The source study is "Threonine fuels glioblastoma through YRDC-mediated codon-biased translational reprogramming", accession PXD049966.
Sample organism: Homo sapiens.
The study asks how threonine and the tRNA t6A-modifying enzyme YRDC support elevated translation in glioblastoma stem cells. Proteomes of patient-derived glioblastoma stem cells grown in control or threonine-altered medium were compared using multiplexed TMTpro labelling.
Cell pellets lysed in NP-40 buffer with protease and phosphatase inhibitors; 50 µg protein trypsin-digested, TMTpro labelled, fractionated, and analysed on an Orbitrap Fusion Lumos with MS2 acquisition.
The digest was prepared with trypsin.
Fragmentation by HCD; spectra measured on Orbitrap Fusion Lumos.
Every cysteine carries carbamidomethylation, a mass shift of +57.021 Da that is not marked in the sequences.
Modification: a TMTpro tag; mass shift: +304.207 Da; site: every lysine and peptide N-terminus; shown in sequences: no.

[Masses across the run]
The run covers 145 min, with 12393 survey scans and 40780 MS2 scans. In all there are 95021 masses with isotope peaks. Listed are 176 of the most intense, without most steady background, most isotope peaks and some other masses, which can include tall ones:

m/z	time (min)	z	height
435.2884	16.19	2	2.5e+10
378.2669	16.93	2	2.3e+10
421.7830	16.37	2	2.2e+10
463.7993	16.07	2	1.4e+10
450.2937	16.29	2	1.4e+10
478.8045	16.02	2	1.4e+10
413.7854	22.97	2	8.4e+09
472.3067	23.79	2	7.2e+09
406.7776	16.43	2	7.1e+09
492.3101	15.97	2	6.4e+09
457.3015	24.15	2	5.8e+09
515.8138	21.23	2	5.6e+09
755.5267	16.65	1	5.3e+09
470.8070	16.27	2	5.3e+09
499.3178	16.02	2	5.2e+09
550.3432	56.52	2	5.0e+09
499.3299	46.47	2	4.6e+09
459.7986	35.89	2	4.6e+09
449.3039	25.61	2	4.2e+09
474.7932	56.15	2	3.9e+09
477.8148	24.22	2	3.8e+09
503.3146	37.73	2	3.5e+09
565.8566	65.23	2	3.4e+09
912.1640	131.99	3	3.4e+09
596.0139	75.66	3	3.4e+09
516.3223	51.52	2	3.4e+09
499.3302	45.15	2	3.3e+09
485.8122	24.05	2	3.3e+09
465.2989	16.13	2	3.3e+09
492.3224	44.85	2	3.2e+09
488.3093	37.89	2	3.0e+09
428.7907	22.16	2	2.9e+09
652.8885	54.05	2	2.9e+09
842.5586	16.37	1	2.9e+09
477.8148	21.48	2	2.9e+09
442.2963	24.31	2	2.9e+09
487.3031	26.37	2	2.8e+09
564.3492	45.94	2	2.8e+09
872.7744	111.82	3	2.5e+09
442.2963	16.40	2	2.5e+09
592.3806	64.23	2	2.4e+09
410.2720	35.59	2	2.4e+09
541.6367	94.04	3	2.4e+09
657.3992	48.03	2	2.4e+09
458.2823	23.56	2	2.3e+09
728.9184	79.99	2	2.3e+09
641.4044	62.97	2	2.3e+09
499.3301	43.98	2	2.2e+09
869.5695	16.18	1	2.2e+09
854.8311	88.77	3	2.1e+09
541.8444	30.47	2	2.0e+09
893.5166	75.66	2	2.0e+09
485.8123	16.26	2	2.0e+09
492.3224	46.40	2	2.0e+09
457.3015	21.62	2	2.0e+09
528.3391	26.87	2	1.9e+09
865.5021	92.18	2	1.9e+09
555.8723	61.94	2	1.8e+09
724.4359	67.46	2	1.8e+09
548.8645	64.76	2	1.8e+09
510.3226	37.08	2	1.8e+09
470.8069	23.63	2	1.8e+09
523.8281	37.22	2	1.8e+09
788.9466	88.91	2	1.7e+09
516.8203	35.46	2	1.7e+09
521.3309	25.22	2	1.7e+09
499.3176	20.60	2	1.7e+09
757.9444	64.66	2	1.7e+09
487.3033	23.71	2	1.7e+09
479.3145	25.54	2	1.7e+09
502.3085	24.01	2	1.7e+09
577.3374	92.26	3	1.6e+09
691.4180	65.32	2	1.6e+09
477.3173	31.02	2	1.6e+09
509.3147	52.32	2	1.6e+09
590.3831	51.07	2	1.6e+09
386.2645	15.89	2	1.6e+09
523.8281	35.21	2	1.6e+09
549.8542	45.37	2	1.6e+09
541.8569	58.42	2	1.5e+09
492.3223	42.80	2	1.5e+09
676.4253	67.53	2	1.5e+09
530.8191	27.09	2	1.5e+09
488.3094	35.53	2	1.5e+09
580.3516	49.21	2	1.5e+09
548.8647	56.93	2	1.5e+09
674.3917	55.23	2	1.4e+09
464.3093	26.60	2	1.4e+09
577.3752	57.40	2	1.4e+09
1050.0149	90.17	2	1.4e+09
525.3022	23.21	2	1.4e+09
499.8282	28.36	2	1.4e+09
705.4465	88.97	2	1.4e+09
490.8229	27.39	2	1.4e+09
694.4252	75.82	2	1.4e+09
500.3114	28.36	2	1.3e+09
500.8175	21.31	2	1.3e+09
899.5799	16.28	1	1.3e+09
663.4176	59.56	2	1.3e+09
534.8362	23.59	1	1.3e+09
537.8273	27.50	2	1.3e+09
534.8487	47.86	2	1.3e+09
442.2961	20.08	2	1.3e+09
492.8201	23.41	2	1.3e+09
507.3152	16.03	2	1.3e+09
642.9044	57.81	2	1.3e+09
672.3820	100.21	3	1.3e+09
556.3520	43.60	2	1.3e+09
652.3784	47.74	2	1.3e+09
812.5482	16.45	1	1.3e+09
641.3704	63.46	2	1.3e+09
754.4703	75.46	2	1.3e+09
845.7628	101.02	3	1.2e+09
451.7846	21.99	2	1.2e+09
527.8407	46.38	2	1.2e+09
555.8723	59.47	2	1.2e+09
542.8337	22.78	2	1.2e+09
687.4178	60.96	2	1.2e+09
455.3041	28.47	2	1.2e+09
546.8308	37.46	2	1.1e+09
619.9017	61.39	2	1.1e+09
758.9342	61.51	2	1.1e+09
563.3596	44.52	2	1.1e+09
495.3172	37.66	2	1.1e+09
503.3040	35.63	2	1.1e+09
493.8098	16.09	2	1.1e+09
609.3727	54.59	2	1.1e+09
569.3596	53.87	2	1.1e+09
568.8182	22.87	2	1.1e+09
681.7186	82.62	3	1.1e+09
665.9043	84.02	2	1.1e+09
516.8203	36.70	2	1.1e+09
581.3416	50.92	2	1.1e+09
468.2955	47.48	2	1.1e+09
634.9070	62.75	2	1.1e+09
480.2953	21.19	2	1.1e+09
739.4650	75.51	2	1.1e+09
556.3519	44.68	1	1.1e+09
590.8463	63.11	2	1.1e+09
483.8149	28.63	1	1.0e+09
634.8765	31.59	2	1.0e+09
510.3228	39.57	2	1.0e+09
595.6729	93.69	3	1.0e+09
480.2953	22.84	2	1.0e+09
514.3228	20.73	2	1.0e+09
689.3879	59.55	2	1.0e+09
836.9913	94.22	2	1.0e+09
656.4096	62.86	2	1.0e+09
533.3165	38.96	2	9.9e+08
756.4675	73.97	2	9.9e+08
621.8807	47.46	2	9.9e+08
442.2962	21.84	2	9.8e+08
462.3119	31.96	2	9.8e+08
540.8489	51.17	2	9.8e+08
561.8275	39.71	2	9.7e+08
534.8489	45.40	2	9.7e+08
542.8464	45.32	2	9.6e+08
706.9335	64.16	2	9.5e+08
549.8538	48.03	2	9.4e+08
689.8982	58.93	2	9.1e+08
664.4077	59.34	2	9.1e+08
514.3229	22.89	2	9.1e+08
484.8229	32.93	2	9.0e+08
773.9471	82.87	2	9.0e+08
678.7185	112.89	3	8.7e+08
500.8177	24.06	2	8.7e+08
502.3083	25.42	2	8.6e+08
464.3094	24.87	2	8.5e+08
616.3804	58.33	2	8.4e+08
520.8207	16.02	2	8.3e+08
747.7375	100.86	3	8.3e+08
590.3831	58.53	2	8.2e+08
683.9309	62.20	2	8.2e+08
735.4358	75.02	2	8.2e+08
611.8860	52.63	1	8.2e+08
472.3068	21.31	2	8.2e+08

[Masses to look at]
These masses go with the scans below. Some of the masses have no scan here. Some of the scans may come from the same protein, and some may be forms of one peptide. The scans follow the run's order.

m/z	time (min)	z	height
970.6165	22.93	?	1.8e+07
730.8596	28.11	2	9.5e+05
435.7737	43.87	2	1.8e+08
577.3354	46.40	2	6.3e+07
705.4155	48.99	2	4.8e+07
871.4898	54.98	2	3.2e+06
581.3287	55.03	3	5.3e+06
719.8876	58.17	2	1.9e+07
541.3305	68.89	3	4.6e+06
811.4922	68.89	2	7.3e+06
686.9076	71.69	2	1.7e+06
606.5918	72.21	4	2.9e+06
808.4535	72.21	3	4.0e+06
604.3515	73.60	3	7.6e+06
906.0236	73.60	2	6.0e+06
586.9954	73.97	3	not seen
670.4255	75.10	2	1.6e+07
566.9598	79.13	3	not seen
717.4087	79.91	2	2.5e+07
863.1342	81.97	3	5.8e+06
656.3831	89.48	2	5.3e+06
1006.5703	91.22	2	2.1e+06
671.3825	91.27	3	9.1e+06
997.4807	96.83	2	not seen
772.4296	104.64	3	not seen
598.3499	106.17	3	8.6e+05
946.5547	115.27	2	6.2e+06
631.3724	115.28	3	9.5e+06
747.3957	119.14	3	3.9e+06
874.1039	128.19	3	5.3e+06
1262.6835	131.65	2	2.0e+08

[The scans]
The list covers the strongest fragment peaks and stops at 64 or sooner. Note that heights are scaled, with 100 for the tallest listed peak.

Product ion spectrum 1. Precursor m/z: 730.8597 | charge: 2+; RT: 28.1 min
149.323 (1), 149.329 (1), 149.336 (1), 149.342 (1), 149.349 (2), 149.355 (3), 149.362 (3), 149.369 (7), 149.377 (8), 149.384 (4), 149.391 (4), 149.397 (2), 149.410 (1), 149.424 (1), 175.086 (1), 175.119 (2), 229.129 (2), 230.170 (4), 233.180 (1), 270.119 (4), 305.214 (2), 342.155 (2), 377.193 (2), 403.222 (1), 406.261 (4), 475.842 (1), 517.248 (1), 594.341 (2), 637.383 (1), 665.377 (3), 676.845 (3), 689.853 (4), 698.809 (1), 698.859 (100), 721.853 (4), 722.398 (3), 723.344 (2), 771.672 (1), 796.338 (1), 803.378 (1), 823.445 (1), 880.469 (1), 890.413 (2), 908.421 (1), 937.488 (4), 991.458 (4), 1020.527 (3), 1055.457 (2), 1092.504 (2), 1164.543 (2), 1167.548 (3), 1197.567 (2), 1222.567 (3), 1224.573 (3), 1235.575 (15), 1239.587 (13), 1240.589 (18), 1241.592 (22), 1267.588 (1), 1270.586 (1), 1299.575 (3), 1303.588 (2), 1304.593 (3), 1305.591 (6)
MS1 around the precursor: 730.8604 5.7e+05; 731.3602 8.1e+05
Leading candidate: TTSAGTGGM(ox)W(ox)R [tentative]
Source protein: Protein transport protein Sec61 subunit beta (SEC61B, P60468), if the peptide is right
Matched peaks: y1 (175.119), tag ion (305.214), y2 (377.193), b1 (406.261), y4-CH4SO (517.248), b3 (594.341), a4 (637.383), b4 (665.377), parent-CH4SO^2 (698.859), parent-H2O^2 (721.853), b5 (722.398), y7 (796.338), y8-CH4SO (803.378), b6 (823.445), b7 (880.469), y9-CH4SO (890.413), b8 (937.488), y10-CH4SO (991.458), b9-CH4SO (1020.527), y10 (1055.457)

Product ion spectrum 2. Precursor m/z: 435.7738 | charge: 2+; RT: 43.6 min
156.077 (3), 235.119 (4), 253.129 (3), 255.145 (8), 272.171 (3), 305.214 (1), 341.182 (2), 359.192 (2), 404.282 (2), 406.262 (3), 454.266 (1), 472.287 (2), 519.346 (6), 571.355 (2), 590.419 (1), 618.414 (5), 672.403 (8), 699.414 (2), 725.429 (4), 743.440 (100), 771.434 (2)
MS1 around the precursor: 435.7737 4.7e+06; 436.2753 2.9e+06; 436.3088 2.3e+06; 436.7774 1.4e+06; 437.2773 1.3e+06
Leading candidate: no confident match

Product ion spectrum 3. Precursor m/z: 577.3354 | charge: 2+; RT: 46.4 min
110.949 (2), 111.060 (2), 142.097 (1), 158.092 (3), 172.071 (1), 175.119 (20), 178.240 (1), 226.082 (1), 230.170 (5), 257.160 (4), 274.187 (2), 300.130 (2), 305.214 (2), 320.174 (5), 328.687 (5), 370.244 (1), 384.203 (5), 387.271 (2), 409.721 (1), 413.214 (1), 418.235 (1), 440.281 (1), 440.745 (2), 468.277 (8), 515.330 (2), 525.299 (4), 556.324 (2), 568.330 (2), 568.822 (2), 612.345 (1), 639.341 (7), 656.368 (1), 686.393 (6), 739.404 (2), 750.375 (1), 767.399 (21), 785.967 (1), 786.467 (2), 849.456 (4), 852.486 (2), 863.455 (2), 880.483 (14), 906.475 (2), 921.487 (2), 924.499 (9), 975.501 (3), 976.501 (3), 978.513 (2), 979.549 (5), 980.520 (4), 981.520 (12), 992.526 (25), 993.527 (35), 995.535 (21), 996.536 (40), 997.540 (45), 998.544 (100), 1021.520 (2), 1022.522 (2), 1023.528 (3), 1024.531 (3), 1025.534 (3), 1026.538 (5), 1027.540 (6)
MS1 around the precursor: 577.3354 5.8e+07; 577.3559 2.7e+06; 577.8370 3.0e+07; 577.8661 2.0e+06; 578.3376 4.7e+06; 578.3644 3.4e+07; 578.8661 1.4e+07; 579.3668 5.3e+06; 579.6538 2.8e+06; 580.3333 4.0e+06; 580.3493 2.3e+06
Leading candidate: YGNQLVR [confident]
Source protein: DNA replication licensing factor MCM7 (MCM7, P33993)
Matched peaks: y1-NH3 (158.092), y1 (175.119), y2-NH3 (257.160), y2 (274.187), int. GNQ (300.130), tag ion (305.214), y3-NH3 (370.244), y3 (387.271), int. GNQL (413.214), a1 (440.281), b1 (468.277), y4 (515.330), b2 (525.299), parent-H2O^2 (568.330), parent-NH3^2 (568.822), y5-NH3 (612.345), b3 (639.341), y6 (686.393), a4 (739.404), b4-NH3 (750.375), b4 (767.399), a5 (852.486), b5-NH3 (863.455), b5 (880.483), b6 (979.549)

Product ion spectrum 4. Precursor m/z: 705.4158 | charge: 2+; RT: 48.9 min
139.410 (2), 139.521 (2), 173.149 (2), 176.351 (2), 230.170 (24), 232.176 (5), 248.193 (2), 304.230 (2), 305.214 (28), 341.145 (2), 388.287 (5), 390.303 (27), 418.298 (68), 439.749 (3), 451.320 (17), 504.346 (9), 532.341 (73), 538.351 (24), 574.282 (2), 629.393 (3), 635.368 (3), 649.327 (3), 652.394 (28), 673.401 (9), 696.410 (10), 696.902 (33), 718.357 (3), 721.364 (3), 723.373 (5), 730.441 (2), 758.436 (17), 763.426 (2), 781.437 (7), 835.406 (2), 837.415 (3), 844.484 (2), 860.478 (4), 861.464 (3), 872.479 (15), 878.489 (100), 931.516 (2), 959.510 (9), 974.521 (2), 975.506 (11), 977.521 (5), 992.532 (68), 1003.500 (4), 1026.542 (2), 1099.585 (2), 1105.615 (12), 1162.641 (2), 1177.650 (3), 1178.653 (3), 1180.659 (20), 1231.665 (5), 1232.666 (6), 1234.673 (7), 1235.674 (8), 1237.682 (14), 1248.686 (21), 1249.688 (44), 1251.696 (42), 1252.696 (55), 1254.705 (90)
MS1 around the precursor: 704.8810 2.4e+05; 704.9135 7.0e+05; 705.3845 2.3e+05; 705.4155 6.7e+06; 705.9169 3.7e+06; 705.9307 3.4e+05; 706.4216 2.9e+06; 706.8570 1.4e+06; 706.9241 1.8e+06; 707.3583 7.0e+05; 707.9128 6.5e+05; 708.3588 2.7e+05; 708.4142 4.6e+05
Leading candidate: INPENSK [confident]
Source protein: Nuclear migration protein nudC (NUDC, Q9Y266)
Matched peaks: tag ion (305.214), int. NPE (341.145), a1 (390.303), b1 (418.298), y5^2 (439.749), y1 (451.320), a2 (504.346), b2 (532.341), y2 (538.351), b3 (629.393), y3-NH3 (635.368), y3 (652.394), parent-H2O^2 (696.410), parent-NH3^2 (696.902), a4 (730.441), b4 (758.436), y4-H2O (763.426), y4 (781.437), a5 (844.484), y5-H2O (860.478), y5-NH3 (861.464), b5 (872.479), y5 (878.489), a6 (931.516), b6 (959.510), y6-H2O (974.521), y6-NH3 (975.506), y6 (992.532)

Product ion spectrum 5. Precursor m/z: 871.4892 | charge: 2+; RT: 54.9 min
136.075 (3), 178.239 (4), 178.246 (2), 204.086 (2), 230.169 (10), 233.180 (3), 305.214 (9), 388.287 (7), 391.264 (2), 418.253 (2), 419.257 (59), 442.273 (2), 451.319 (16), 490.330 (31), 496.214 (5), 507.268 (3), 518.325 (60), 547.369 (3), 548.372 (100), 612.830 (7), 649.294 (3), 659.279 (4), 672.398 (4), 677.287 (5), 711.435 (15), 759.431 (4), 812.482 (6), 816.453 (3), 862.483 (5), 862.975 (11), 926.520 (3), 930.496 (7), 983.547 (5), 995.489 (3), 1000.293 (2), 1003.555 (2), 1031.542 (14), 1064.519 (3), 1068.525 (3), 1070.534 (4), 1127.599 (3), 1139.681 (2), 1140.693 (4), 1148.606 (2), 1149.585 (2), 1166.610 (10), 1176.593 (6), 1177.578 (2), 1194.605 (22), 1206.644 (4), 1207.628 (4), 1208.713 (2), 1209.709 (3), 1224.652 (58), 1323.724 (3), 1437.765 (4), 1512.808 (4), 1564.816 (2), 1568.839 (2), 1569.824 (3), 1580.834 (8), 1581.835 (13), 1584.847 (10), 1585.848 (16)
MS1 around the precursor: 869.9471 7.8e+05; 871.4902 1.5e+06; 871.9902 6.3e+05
Leading candidate: NVPGSGNTYPK [confident]
Source protein: PAT complex subunit CCDC47 (CCDC47, Q96A33)
Matched peaks: imm. Y (136.075), tag ion (305.214), a1 (391.264), b1 (419.257), y1 (451.319), a2 (490.330), b2 (518.325), y2 (548.372), y9^2 (612.830), b4 (672.398), y3 (711.435), b5 (759.431), y4 (812.482), b6 (816.453), parent-H2O^2 (862.483), parent-NH3^2 (862.975), y5 (926.520), b7 (930.496), y6 (983.547), b8 (1031.542), y8 (1127.599), a9 (1166.610), b9-H2O (1176.593), b9-NH3 (1177.578), b9 (1194.605), y9-H2O (1206.644), y9-NH3 (1207.628), y9 (1224.652), y10 (1323.724)

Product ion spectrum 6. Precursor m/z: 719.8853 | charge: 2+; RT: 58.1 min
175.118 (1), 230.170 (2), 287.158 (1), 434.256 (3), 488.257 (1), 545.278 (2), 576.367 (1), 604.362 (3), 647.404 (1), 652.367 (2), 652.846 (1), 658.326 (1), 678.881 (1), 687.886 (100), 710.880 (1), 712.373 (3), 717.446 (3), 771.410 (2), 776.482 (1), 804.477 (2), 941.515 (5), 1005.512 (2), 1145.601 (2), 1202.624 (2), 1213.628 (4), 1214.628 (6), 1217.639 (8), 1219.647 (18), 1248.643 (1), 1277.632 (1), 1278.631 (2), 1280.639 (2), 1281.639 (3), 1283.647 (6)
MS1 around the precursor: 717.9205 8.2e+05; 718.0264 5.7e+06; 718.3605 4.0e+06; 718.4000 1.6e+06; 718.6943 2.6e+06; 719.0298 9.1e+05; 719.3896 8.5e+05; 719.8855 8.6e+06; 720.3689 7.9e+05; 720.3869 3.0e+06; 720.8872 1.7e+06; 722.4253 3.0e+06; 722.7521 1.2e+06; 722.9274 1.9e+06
Leading candidate: EGLLSM(ox)ANAGR [fairly confident]
Source protein: Peptidyl-prolyl cis-trans isomerase D (PPID, Q08752)
Matched peaks: y1 (175.118), b1 (434.256), y5 (488.257), a3 (576.367), b3 (604.362), y7-CH4SO (658.326), parent-CH4SO^2 (687.886), parent-H2O^2 (710.880), b4 (717.446), y8-CH4SO (771.410), a5 (776.482), b5 (804.477), y10-CH4SO (941.515), y10 (1005.512)

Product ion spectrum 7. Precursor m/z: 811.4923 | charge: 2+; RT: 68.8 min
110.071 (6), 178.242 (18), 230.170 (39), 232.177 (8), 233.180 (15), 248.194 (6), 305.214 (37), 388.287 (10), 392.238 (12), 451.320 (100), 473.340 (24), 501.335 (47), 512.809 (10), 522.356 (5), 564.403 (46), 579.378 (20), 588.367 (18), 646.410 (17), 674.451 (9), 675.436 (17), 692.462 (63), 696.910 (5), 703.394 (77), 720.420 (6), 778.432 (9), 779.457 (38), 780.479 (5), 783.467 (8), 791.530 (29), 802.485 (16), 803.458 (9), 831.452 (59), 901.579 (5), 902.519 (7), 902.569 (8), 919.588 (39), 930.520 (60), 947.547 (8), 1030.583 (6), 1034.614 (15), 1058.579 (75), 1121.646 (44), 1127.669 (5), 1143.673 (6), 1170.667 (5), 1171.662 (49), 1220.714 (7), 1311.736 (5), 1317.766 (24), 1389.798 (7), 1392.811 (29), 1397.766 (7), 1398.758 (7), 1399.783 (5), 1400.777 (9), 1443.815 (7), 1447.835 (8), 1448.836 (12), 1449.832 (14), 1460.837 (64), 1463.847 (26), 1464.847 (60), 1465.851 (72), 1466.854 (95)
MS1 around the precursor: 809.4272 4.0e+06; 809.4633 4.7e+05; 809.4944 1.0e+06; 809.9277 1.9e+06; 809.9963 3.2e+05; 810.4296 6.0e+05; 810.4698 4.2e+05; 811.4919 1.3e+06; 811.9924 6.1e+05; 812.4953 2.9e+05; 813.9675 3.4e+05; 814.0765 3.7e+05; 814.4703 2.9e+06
Leading candidate: PVSDQVQIK [confident]
Source protein: PAT complex subunit CCDC47 (CCDC47, Q96A33)
Matched peaks: tag ion (305.214), y1 (451.320), a2 (473.340), b2 (501.335), y2 (564.403), b3 (588.367), y3-H2O (674.451), y3-NH3 (675.436), y3 (692.462), b4 (703.394), y4 (791.530), parent-H2O^2 (802.485), a5 (803.458), b5 (831.452), y5-NH3 (902.569), y5 (919.588), b6 (930.520), a7 (1030.583), y6 (1034.614), b7 (1058.579), y7 (1121.646), a8 (1143.673), b8 (1171.662), y8 (1220.714)

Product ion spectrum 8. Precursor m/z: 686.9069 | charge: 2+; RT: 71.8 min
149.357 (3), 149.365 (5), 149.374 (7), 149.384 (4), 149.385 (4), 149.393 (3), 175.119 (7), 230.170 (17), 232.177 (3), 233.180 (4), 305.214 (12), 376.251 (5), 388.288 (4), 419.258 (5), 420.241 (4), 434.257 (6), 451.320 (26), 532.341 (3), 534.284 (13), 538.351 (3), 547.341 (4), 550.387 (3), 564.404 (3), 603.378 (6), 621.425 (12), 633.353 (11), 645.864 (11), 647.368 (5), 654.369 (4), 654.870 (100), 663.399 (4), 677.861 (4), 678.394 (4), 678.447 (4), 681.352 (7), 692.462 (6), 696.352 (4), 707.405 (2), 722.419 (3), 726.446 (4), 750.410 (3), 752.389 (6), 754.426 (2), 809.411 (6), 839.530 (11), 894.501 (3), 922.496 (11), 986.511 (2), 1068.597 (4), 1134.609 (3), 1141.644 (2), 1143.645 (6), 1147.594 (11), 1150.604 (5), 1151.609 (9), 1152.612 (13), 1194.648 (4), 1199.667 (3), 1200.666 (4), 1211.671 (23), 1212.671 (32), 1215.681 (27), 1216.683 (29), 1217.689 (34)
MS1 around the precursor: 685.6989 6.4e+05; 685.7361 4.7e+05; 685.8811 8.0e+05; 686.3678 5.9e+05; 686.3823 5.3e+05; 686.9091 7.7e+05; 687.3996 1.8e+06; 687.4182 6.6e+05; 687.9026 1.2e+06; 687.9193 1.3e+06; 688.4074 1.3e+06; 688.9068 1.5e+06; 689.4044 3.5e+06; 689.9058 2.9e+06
Leading candidate: NDFAGLK [confident]
Source protein: Slit homolog 1 protein (SLIT1, O75093)
Matched peaks: tag ion (305.214), b1 (419.258), y1 (451.320), b2 (534.284), y2 (564.404), y3 (621.425), parent-NH3^2 (678.394), b3 (681.352), y4 (692.462), b4 (752.389), b5 (809.411), y5 (839.530), a6 (894.501), b6 (922.496)

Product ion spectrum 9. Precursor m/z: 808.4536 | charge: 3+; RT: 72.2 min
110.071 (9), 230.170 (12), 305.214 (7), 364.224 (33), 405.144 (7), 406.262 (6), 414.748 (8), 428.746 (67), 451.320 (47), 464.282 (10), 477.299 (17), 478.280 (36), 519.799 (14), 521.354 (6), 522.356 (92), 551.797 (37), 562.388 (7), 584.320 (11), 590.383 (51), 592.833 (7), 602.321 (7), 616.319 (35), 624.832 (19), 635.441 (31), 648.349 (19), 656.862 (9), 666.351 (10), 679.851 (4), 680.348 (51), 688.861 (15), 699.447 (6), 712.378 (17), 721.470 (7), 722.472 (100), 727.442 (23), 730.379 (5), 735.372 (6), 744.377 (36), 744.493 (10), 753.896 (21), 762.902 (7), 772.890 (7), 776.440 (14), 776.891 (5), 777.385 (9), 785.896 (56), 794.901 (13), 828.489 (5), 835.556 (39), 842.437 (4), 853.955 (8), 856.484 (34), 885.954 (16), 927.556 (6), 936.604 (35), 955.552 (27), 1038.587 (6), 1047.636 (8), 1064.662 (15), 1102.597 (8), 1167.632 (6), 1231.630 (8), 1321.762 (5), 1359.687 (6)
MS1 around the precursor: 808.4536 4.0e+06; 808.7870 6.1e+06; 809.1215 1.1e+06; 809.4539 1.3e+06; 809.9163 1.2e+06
Leading candidate: TAIHEVM(ox)EQQTISIAK [confident]
Source protein: DNA replication licensing factor MCM7 (MCM7, P33993)
Matched peaks: imm. H (110.071), tag ion (305.214), b4^2 (364.224), int. M(ox)EQ (405.144), b1 (406.262), b5^2 (428.746), y1 (451.320), b2 (477.299), b6^2 (478.280), y2 (522.356), b7^2 (551.797), a3 (562.388), b3 (590.383), b8^2 (616.319), y3 (635.441), b9^2 (680.348), a4 (699.447), y4 (722.472), b4 (727.442), b10-H2O^2 (735.372), b10^2 (744.377), b11-H2O^2 (785.896), b11^2 (794.901), a5 (828.489), y5 (835.556), b12-H2O^2 (842.437), b5 (856.484), b13-H2O^2 (885.954), a6 (927.556), y6 (936.604), b6 (955.552), b7-CH4SO (1038.587), y7-NH3 (1047.636), y7 (1064.662), b7 (1102.597), b8-CH4SO (1167.632), b8 (1231.630), y9 (1321.762), b9 (1359.687)

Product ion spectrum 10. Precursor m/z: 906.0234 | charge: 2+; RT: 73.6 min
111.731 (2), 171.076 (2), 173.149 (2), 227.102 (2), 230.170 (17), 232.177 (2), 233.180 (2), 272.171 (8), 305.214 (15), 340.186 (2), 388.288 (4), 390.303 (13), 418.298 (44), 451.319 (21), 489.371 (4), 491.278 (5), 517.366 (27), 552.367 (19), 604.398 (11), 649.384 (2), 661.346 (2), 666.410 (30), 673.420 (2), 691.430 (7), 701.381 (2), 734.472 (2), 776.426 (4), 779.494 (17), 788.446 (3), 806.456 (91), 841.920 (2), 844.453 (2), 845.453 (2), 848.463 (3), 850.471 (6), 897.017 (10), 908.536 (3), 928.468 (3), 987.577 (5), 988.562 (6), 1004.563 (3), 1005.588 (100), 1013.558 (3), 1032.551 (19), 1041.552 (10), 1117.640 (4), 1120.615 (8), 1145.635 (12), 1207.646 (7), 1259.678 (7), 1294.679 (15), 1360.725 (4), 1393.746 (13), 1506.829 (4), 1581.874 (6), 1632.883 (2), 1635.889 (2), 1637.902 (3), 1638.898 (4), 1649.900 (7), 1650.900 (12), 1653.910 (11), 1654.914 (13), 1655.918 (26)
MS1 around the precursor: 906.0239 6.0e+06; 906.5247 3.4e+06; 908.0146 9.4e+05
Leading candidate: LVSSDPEINTK [confident]
Source protein: Nuclear migration protein nudC (NUDC, Q9Y266)
Matched peaks: int. PE (227.102), tag ion (305.214), int. PEI (340.186), a1 (390.303), b1 (418.298), y1 (451.319), a2 (489.371), b2 (517.366), y2 (552.367), b3 (604.398), y3-NH3 (649.384), y3 (666.410), b4-H2O (673.420), b4 (691.430), y4 (779.494), b5-H2O (788.446), b5 (806.456), parent-H2O^2 (897.017), y5 (908.536), y6-H2O (987.577), y6-NH3 (988.562), a7 (1004.563), y6 (1005.588), b7 (1032.551), a8 (1117.640), y7 (1120.615), b8 (1145.635), y8 (1207.646), b9 (1259.678), y9 (1294.679), b10 (1360.725), y10 (1393.746)

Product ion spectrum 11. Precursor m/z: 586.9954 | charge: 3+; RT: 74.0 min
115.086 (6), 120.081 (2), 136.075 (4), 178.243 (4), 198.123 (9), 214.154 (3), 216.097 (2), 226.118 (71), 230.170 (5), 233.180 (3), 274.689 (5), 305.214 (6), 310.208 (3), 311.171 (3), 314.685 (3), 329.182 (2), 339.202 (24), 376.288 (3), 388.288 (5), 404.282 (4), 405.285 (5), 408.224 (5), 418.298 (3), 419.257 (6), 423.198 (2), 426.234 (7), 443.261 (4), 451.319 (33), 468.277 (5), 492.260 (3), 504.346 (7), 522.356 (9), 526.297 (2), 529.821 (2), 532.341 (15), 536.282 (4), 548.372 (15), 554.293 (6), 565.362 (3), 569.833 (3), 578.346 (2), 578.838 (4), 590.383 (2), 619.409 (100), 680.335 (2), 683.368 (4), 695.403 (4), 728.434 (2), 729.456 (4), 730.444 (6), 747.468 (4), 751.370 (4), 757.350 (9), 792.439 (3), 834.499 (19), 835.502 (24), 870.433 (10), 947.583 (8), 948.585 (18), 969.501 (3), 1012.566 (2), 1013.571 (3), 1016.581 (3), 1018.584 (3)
Leading candidate: YCELVGANPK [confident]
Source protein: N-terminal kinase-like protein (SCYL1, Q96KG9)
Matched peaks: imm. Y (136.075), y2^2 (274.689), tag ion (305.214), y1 (451.319), b1 (468.277), y2 (548.372), b3 (757.350), b4 (870.433), b5 (969.501)

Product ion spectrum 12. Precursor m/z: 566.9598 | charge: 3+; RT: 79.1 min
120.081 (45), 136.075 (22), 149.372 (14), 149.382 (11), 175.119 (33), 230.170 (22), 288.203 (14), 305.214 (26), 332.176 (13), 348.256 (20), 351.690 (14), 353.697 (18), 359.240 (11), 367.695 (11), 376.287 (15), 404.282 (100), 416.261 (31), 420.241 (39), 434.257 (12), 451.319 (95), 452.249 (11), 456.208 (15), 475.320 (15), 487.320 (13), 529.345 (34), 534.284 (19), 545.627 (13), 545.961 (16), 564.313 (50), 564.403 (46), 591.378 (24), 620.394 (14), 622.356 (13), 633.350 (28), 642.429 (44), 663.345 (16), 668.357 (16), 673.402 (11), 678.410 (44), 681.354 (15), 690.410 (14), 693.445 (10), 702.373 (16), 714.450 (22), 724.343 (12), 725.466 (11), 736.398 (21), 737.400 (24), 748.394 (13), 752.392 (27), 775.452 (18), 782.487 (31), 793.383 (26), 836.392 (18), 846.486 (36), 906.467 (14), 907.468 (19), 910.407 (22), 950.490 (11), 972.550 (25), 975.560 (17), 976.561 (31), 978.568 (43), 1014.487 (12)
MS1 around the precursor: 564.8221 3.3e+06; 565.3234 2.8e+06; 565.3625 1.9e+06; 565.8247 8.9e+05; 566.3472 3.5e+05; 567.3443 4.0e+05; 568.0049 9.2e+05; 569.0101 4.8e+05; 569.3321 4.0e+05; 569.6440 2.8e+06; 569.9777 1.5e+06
Leading candidate: VCCEGM(ox)LIQLR [confident]
Source protein: PAT complex subunit CCDC47 (CCDC47, Q96A33)
Matched peaks: y1 (175.119), y2 (288.203), tag ion (305.214), a1 (376.287), b1 (404.282), y3 (416.261), y4 (529.345), parent-CH4SO^3 (545.627), parent-CH4SO^3 13C (545.961), b2 (564.313), y5 (642.429), b3 (724.343), y6-CH4SO (725.466), y7-CH4SO (782.487), y7 (846.486), b5 (910.407)

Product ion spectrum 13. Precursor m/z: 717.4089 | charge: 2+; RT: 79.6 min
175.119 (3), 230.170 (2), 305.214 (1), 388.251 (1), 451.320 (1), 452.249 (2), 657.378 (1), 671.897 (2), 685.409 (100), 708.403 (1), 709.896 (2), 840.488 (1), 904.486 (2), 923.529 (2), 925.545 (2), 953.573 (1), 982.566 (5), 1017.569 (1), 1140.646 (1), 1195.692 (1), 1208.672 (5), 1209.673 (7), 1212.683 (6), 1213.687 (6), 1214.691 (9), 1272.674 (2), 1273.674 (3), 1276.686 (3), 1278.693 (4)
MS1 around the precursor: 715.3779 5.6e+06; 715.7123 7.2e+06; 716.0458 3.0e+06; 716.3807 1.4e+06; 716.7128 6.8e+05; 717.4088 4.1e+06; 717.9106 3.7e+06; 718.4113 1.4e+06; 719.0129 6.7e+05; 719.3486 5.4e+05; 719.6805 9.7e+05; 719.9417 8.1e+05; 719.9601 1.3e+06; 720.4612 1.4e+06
Leading candidate: M(ox)GPGIGAILER [fairly confident]
Source protein: Myelin expression factor 2 (MYEF2, Q9P2K5)
Matched peaks: y1 (175.119), tag ion (305.214), b1 (452.249), parent-CH4SO^2 (685.409), parent-H2O^2 (708.403), b7-CH4SO (840.488), b7 (904.486), y9 (925.545), b8-CH4SO (953.573), y10 (982.566), b8 (1017.569), b10-CH4SO (1195.692)

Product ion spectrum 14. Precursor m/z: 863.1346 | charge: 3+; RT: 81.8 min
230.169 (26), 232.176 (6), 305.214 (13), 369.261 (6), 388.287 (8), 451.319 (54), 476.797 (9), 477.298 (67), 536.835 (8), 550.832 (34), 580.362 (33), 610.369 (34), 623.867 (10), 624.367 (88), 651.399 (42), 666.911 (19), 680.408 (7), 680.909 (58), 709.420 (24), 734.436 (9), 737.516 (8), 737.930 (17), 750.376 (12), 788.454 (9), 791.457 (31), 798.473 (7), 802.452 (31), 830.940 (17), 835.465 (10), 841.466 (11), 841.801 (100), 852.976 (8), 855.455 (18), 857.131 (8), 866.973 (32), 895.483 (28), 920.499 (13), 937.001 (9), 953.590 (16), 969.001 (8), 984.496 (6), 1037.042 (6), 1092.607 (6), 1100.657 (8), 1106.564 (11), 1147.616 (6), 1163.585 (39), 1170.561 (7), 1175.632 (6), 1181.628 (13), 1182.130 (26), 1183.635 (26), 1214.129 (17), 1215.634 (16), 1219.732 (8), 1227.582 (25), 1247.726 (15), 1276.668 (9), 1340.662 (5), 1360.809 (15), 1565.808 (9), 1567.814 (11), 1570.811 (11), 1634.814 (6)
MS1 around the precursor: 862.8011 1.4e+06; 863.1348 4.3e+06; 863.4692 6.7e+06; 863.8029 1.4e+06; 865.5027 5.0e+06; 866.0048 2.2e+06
Leading candidate: KTDFFIGGEEGM(ox)AEK [confident]
Source protein: Nuclear migration protein nudC (NUDC, Q9Y266)
Matched peaks: tag ion (305.214), b1^2 (369.261), y1 (451.319), b3^2 (477.298), b4^2 (550.832), y2 (580.362), b5^2 (624.367), y3 (651.399), b6^2 (680.909), b7^2 (709.420), y4-CH4SO (734.436), b1 (737.516), b8^2 (737.930), y5-CH4SO (791.457), b9^2 (802.452), parent-CH4SO^3 (841.801), y5 (855.455), parent-H2O^3 (857.131), b10^2 (866.973), b11^2 (895.483), y6-CH4SO (920.499), b3 (953.590), b12^2 (969.001), y6 (984.496), b4 (1100.657), y8-CH4SO (1106.564), y9-CH4SO (1163.585), y8 (1170.561), a5 (1219.732), y9 (1227.582), b5 (1247.726), y10-CH4SO (1276.668), y10 (1340.662), b6 (1360.809), y12-CH4SO (1570.811), y12 (1634.814)

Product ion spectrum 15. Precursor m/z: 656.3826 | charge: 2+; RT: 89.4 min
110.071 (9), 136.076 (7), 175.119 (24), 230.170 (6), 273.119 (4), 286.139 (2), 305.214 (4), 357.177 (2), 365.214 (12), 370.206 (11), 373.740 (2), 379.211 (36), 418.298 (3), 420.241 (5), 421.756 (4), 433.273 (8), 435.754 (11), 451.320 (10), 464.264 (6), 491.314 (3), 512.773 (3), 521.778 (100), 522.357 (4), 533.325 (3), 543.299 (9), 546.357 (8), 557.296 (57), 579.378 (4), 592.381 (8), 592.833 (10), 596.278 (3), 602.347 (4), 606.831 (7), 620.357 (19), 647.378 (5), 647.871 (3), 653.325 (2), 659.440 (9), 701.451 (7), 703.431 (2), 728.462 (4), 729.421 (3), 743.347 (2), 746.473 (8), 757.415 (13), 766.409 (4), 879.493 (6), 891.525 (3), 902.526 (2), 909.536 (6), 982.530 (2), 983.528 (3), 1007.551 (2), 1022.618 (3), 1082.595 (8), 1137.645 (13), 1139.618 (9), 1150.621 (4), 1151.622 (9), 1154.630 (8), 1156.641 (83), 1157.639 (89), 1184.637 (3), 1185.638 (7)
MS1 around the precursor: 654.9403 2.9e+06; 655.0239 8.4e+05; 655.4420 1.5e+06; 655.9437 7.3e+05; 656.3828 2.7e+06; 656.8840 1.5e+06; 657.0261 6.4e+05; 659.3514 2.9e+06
Leading candidate: QLLSYIDR [confident]
Source protein: DNA replication licensing factor MCM7 (MCM7, P33993)
Matched peaks: imm. Y (136.076), y1 (175.119), y2-NH3 (273.119), tag ion (305.214), b1 (433.273), b2 (546.357), parent-H2O^2 (647.378), parent-NH3^2 (647.871), y5 (653.325), b3 (659.440), b4-H2O (728.462), b4 (746.473), y6 (766.409), y7 (879.493), b5-H2O (891.525), b5 (909.536), b6 (1022.618), b7 (1137.645)

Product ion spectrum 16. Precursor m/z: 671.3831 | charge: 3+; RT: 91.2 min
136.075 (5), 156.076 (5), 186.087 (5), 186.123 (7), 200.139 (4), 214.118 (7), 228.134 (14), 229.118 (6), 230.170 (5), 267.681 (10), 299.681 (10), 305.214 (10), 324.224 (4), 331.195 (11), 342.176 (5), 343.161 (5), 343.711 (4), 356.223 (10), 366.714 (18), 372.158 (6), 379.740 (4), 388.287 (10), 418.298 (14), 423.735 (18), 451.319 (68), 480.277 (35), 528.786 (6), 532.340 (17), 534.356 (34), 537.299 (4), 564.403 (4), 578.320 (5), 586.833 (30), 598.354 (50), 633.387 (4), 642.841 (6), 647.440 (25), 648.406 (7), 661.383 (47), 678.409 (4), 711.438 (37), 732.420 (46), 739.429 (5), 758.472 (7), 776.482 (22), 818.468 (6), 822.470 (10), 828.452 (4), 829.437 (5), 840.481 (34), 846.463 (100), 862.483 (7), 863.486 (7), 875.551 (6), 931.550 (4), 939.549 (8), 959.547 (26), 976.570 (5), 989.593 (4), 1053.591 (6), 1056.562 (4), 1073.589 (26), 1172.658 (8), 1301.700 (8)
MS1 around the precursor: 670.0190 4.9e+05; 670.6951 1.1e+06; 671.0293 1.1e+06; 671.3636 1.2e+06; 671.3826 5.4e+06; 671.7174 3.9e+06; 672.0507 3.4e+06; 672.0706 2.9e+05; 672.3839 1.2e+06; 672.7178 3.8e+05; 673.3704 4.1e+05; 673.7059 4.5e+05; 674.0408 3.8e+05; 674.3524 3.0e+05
Leading candidate: LNEANLNVELM(ox)K [confident]
Source protein: N-terminal kinase-like protein (SCYL1, Q96KG9)
Matched peaks: int. AN (186.087), int. NV-CO (186.123), int. NL-CO (200.139), int. NV (214.118), int. NL (228.134), int. VE (229.118), y2-CH4SO^2 (267.681), y2^2 (299.681), tag ion (305.214), y3-CH4SO^2 (324.224), int. NLN (342.176), int. NVE (343.161), y3^2 (356.223), b1 (418.298), y1 (451.319), b2 (532.340), y2-CH4SO (534.356), y2 (598.354), a3 (633.387), y3-CH4SO (647.440), b3 (661.383), y3 (711.438), b4 (732.420), y4-CH4SO (776.482), a5 (818.468), y4-H2O (822.470), b5-H2O (828.452), b5-NH3 (829.437), y4 (840.481), b5 (846.463), y5-CH4SO (875.551), a6 (931.550), y5 (939.549), b6 (959.547), y6-CH4SO (989.593), y6 (1053.591), b7-NH3 (1056.562), b7 (1073.589), b8 (1172.658), b9 (1301.700)

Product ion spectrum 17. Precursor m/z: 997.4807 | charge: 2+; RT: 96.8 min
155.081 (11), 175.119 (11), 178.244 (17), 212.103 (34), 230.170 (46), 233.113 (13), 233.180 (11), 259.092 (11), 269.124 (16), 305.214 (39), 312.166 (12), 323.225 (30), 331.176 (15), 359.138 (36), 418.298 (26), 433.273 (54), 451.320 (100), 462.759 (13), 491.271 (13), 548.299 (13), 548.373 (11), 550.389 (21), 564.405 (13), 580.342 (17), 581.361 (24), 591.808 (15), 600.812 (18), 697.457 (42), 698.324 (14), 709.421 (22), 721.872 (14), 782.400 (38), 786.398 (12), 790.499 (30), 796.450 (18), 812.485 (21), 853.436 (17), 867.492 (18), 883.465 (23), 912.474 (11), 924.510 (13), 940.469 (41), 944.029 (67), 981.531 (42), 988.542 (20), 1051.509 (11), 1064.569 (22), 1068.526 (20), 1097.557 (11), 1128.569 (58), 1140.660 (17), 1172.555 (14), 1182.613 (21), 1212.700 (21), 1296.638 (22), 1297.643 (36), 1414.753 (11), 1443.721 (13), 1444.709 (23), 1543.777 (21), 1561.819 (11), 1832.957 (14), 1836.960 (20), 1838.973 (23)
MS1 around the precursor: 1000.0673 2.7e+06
Leading candidate: unassigned

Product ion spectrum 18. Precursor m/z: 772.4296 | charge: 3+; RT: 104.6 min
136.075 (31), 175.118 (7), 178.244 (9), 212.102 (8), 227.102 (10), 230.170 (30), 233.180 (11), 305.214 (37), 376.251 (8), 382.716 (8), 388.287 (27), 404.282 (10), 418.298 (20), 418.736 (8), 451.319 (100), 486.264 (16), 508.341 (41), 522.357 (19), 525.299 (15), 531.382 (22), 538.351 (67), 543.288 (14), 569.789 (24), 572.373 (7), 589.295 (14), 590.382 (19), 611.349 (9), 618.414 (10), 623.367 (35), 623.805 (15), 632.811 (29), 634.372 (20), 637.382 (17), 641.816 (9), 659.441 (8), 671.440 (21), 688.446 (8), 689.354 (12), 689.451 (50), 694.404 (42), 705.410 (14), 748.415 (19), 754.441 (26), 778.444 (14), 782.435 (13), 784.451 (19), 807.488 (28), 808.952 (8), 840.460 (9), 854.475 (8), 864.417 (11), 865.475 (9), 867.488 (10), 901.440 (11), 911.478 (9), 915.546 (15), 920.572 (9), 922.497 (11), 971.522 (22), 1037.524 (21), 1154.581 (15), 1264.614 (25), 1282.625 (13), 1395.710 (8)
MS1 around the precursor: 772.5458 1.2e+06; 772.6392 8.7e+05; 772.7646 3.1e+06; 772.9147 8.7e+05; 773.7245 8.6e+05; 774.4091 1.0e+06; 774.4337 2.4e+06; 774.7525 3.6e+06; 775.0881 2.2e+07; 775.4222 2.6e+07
Leading candidate: LISCSGDTGSLILADGK [confident]
Source protein: Neutral alpha-glucosidase C (GANC, Q8TET4)
Matched peaks: tag ion (305.214), b1 (418.298), y1 (451.319), y2 (508.341), b2 (531.382), b3 (618.414), y3 (623.367), y4 (694.404), b4 (778.444), y5 (807.488), b5 (865.475), y6 (920.572), b6 (922.497), b7 (1037.524), b10-H2O (1264.614), b10 (1282.625), b11 (1395.710)

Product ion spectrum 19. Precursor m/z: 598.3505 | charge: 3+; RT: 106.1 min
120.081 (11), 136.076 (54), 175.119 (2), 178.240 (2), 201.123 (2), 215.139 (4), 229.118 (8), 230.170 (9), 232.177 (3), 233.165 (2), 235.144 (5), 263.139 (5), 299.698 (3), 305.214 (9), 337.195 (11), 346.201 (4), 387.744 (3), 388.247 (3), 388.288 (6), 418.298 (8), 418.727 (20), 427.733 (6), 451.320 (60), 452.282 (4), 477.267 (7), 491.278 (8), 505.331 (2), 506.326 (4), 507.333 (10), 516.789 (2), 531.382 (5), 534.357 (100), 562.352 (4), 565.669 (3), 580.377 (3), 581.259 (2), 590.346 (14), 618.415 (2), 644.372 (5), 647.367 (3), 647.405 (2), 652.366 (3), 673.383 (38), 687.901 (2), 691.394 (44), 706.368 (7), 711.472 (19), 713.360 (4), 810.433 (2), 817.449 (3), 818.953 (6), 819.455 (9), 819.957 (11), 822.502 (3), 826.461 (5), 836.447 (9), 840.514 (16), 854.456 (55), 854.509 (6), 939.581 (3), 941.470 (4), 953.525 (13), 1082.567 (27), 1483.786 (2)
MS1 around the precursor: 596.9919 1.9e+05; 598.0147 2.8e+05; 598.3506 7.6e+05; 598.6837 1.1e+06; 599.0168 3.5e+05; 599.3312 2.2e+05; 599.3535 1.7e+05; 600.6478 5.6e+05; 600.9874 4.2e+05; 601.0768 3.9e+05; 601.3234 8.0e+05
Leading candidate: GEVTYVELFK [confident]
Source protein: Myelin expression factor 2 (MYEF2, Q9P2K5)
Matched peaks: imm. F (120.081), imm. Y (136.076), int. VT (201.123), int. EV (229.118), int. YV-CO (235.144), int. YV (263.139), y2^2 (299.698), tag ion (305.214), y1 (451.320), b2 (491.278), a3 (562.352), y2-H2O (580.377), b3 (590.346), b4-H2O (673.383), b4 (691.394), y3 (711.472), y4-H2O (822.502), a5 (826.461), b5-H2O (836.447), y4 (840.514), b5 (854.456), y5 (939.581), b6 (953.525), b7 (1082.567)

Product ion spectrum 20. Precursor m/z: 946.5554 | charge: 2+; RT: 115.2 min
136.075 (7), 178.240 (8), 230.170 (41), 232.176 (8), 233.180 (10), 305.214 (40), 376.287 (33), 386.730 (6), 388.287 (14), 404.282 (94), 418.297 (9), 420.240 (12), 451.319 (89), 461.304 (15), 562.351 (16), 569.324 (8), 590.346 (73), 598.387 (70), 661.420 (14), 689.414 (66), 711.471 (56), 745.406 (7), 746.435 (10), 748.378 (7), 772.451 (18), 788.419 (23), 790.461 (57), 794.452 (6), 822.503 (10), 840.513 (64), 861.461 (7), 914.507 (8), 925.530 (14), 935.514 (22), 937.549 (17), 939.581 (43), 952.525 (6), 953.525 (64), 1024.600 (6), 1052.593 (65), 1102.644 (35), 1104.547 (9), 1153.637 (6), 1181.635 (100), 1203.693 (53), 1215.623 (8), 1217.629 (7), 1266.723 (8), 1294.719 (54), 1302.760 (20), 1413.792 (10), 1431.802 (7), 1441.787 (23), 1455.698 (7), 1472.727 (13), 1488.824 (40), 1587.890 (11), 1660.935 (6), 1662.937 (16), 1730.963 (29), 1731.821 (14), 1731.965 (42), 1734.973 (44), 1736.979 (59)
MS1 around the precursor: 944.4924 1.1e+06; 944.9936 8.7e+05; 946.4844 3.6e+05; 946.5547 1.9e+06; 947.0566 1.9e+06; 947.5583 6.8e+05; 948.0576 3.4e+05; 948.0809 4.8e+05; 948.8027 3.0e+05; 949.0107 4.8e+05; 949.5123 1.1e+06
Compared with scan 19, this peptide measures about 99.07 Da heavier. The peaks in common include scan 19's y1, y3, y4 and y5. Moved by the same mass: scan 19's b2 to 590.346 (b3 here), b3 to 689.414 (b4 here), b4 to 790.461 (b5 here), b5 to 953.525 (b6 here), b6 to 1052.593 (b7 here).
Leading candidate: VGEVTYVELFK [confident]
Source protein: Myelin expression factor 2 (MYEF2, Q9P2K5)
Matched peaks: imm. Y (136.075), tag ion (305.214), a1 (376.287), b1 (404.282), y1 (451.319), b2 (461.304), a3 (562.351), b3 (590.346), y2 (598.387), a4 (661.420), b4 (689.414), y3 (711.471), b5-H2O (772.451), b5 (790.461), y4-H2O (822.503), y4 (840.513), a6 (925.530), b6-H2O (935.514), parent-H2O^2 (937.549), y5 (939.581), b6 (953.525), a7 (1024.600), b7 (1052.593), y6 (1102.644), a8 (1153.637), b8 (1181.635), y7 (1203.693), a9 (1266.723), b9 (1294.719), y8 (1302.760), y9-H2O (1413.792), y9 (1431.802), b10 (1441.787), y10 (1488.824)

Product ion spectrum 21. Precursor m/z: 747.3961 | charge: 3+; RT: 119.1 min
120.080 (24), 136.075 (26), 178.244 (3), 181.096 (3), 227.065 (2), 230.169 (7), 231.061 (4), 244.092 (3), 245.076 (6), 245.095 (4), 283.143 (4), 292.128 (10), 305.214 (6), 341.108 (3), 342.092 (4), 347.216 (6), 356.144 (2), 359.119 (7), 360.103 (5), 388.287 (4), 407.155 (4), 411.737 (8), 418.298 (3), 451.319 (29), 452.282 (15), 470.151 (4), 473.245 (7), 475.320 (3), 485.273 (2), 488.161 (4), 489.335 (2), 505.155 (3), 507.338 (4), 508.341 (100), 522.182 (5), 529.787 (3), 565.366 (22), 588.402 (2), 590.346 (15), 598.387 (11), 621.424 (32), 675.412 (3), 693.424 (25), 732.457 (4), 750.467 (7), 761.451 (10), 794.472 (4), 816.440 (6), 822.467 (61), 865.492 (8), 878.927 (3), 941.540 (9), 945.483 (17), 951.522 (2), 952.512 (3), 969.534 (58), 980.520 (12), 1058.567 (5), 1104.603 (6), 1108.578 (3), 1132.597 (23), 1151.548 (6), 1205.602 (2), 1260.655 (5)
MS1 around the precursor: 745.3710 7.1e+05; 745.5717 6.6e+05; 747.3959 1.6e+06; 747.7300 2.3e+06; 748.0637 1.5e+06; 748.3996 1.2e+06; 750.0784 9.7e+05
Leading candidate: FLQEFYQDDELGK [confident]
Source protein: DNA replication licensing factor MCM7 (MCM7, P33993)
Matched peaks: imm. F (120.080), imm. Y (136.075), int. DE-H2O (227.065), int. DD (231.061), int. QD (244.092), int. DE (245.076), int. YQ (292.128), tag ion (305.214), int. DDE-H2O (342.092), int. QDD (359.119), int. DDE (360.103), int. YQD (407.155), y1 (451.319), b1 (452.282), int. QDDE (488.161), y2 (508.341), int. YQDD (522.182), b2 (565.366), y3 (621.424), b3-H2O (675.412), b3 (693.424), y4-H2O (732.457), y4 (750.467), a4 (794.472), b4 (822.467), y5 (865.492), a5 (941.540), b5-H2O (951.522), b5-NH3 (952.512), b5 (969.534), y6 (980.520), a6 (1104.603), y7 (1108.578), b6 (1132.597), b7 (1260.655)
Another precursor seems to contribute: LGDPEELM(ox)FQYFK, 3+, precursor 747.73. Ions: b2 (475.320), b3 (590.346), y2 (598.387), y3 (761.451), b5 (816.440), b6 (945.483), b7 (1058.567), b8 (1205.602)

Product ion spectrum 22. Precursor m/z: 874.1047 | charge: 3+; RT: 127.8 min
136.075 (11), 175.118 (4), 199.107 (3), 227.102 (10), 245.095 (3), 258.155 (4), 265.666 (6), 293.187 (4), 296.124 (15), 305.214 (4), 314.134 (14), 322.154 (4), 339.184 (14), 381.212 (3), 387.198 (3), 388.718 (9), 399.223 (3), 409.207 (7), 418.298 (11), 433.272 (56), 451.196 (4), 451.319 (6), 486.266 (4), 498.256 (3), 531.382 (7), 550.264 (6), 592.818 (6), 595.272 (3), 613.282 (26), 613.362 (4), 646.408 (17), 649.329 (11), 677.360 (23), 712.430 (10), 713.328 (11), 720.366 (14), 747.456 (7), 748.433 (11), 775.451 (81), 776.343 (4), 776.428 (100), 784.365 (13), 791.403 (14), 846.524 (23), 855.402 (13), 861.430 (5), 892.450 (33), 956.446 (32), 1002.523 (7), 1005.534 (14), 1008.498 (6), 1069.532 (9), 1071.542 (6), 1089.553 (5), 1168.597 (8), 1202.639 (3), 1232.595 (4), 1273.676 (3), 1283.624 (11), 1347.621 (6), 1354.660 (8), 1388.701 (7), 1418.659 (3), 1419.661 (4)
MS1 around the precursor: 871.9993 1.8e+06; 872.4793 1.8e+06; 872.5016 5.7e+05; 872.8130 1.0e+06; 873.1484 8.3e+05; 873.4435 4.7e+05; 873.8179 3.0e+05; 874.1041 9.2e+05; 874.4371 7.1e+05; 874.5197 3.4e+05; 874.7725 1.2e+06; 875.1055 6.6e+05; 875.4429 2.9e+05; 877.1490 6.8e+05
Leading candidate: QPM(ox)VPESLADYITAAYVEM(ox)R [confident]
Source protein: DNA replication licensing factor MCM7 (MCM7, P33993)
Matched peaks: imm. Y (136.075), y1 (175.118), int. PE-CO (199.107), int. PE (227.102), int. PM(ox) (245.095), y2-CH4SO (258.155), int. PES-H2O (296.124), tag ion (305.214), int. PES (314.134), y2 (322.154), y3-CH4SO (387.198), b1 (433.272), y3 (451.196), y4-CH4SO (486.266), int. PESLA (498.256), y4 (550.264), int. PESLAD (613.282), b3-CH4SO (613.362), y5-CH4SO (649.329), b3 (677.360), b4-CH4SO (712.430), y5 (713.328), y6-CH4SO (720.366), a4 (748.433), b4 (776.428), y6 (784.365), y7-CH4SO (791.403), y7 (855.402), y8-CH4SO (892.450), y8 (956.446), b6 (1002.523), y9-CH4SO (1005.534), y9 (1069.532), b7-H2O (1071.542), b7 (1089.553), y10-CH4SO (1168.597), b8 (1202.639), y10 (1232.595), b9 (1273.676), y11-CH4SO (1283.624), y11 (1347.621), y12-CH4SO (1354.660), b10 (1388.701), y12 (1418.659), y12 13C (1419.661)

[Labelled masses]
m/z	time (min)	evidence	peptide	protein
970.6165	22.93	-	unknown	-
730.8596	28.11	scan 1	TTSAGTGGM(ox)W(ox)R (only a guess)	SEC61B, if the peptide is right
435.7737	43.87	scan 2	unknown	-
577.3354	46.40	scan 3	YGNQLVR	MCM7
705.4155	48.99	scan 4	INPENSK	NUDC
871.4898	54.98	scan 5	NVPGSGNTYPK	CCDC47
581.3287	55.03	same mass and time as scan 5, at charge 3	NVPGSGNTYPK	CCDC47
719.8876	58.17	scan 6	EGLLSM(ox)ANAGR	PPID
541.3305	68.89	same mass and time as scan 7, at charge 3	PVSDQVQIK	CCDC47
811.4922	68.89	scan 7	PVSDQVQIK	CCDC47
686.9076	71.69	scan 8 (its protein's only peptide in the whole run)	NDFAGLK	SLIT1 (rests on one peptide)
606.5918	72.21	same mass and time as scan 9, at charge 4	TAIHEVM(ox)EQQTISIAK	MCM7
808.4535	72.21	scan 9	TAIHEVM(ox)EQQTISIAK	MCM7
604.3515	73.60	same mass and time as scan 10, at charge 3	LVSSDPEINTK	NUDC
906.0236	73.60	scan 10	LVSSDPEINTK	NUDC
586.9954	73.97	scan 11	YCELVGANPK	SCYL1
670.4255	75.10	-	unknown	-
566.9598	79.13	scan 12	VCCEGM(ox)LIQLR	CCDC47
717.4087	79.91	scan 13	M(ox)GPGIGAILER	MYEF2
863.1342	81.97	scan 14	KTDFFIGGEEGM(ox)AEK	NUDC
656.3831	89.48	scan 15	QLLSYIDR	MCM7
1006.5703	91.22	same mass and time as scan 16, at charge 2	LNEANLNVELM(ox)K	SCYL1
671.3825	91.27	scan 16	LNEANLNVELM(ox)K	SCYL1
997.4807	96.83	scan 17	unknown	-
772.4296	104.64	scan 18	LISCSGDTGSLILADGK	GANC
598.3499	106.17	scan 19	GEVTYVELFK	MYEF2
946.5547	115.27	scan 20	VGEVTYVELFK	MYEF2
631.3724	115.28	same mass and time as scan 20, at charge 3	VGEVTYVELFK	MYEF2
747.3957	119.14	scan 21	FLQEFYQDDELGK	MCM7
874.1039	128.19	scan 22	QPM(ox)VPESLADYITAAYVEM(ox)R	MCM7
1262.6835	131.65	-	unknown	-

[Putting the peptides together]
- Scans 3, 9, 15, 21 and 22: 5 peptides of DNA replication licensing factor MCM7 (MCM7, P33993). These scans cover residues 16-28, 33-39, 389-396, 456-471 and 570-589 of its 719 residues.
- Scans 4, 10 and 14: 3 peptides of Nuclear migration protein nudC (NUDC, Q9Y266). These scans cover residues 39-53, 257-267 and 269-275 of its 331 residues.
- Scans 5, 7 and 12: 3 peptides of PAT complex subunit CCDC47 (CCDC47, Q96A33). These scans cover residues 213-223, 240-248 and 364-374 of its 483 residues.
- Scans 11 and 16: 2 peptides of N-terminal kinase-like protein (SCYL1, Q96KG9). These scans cover residues 240-249 and 419-430 of its 808 residues.
- Scans 13, 19 and 20: 3 peptides of Myelin expression factor 2 (MYEF2, Q9P2K5). These scans cover residues 124-134 and 487-497 of its 600 residues.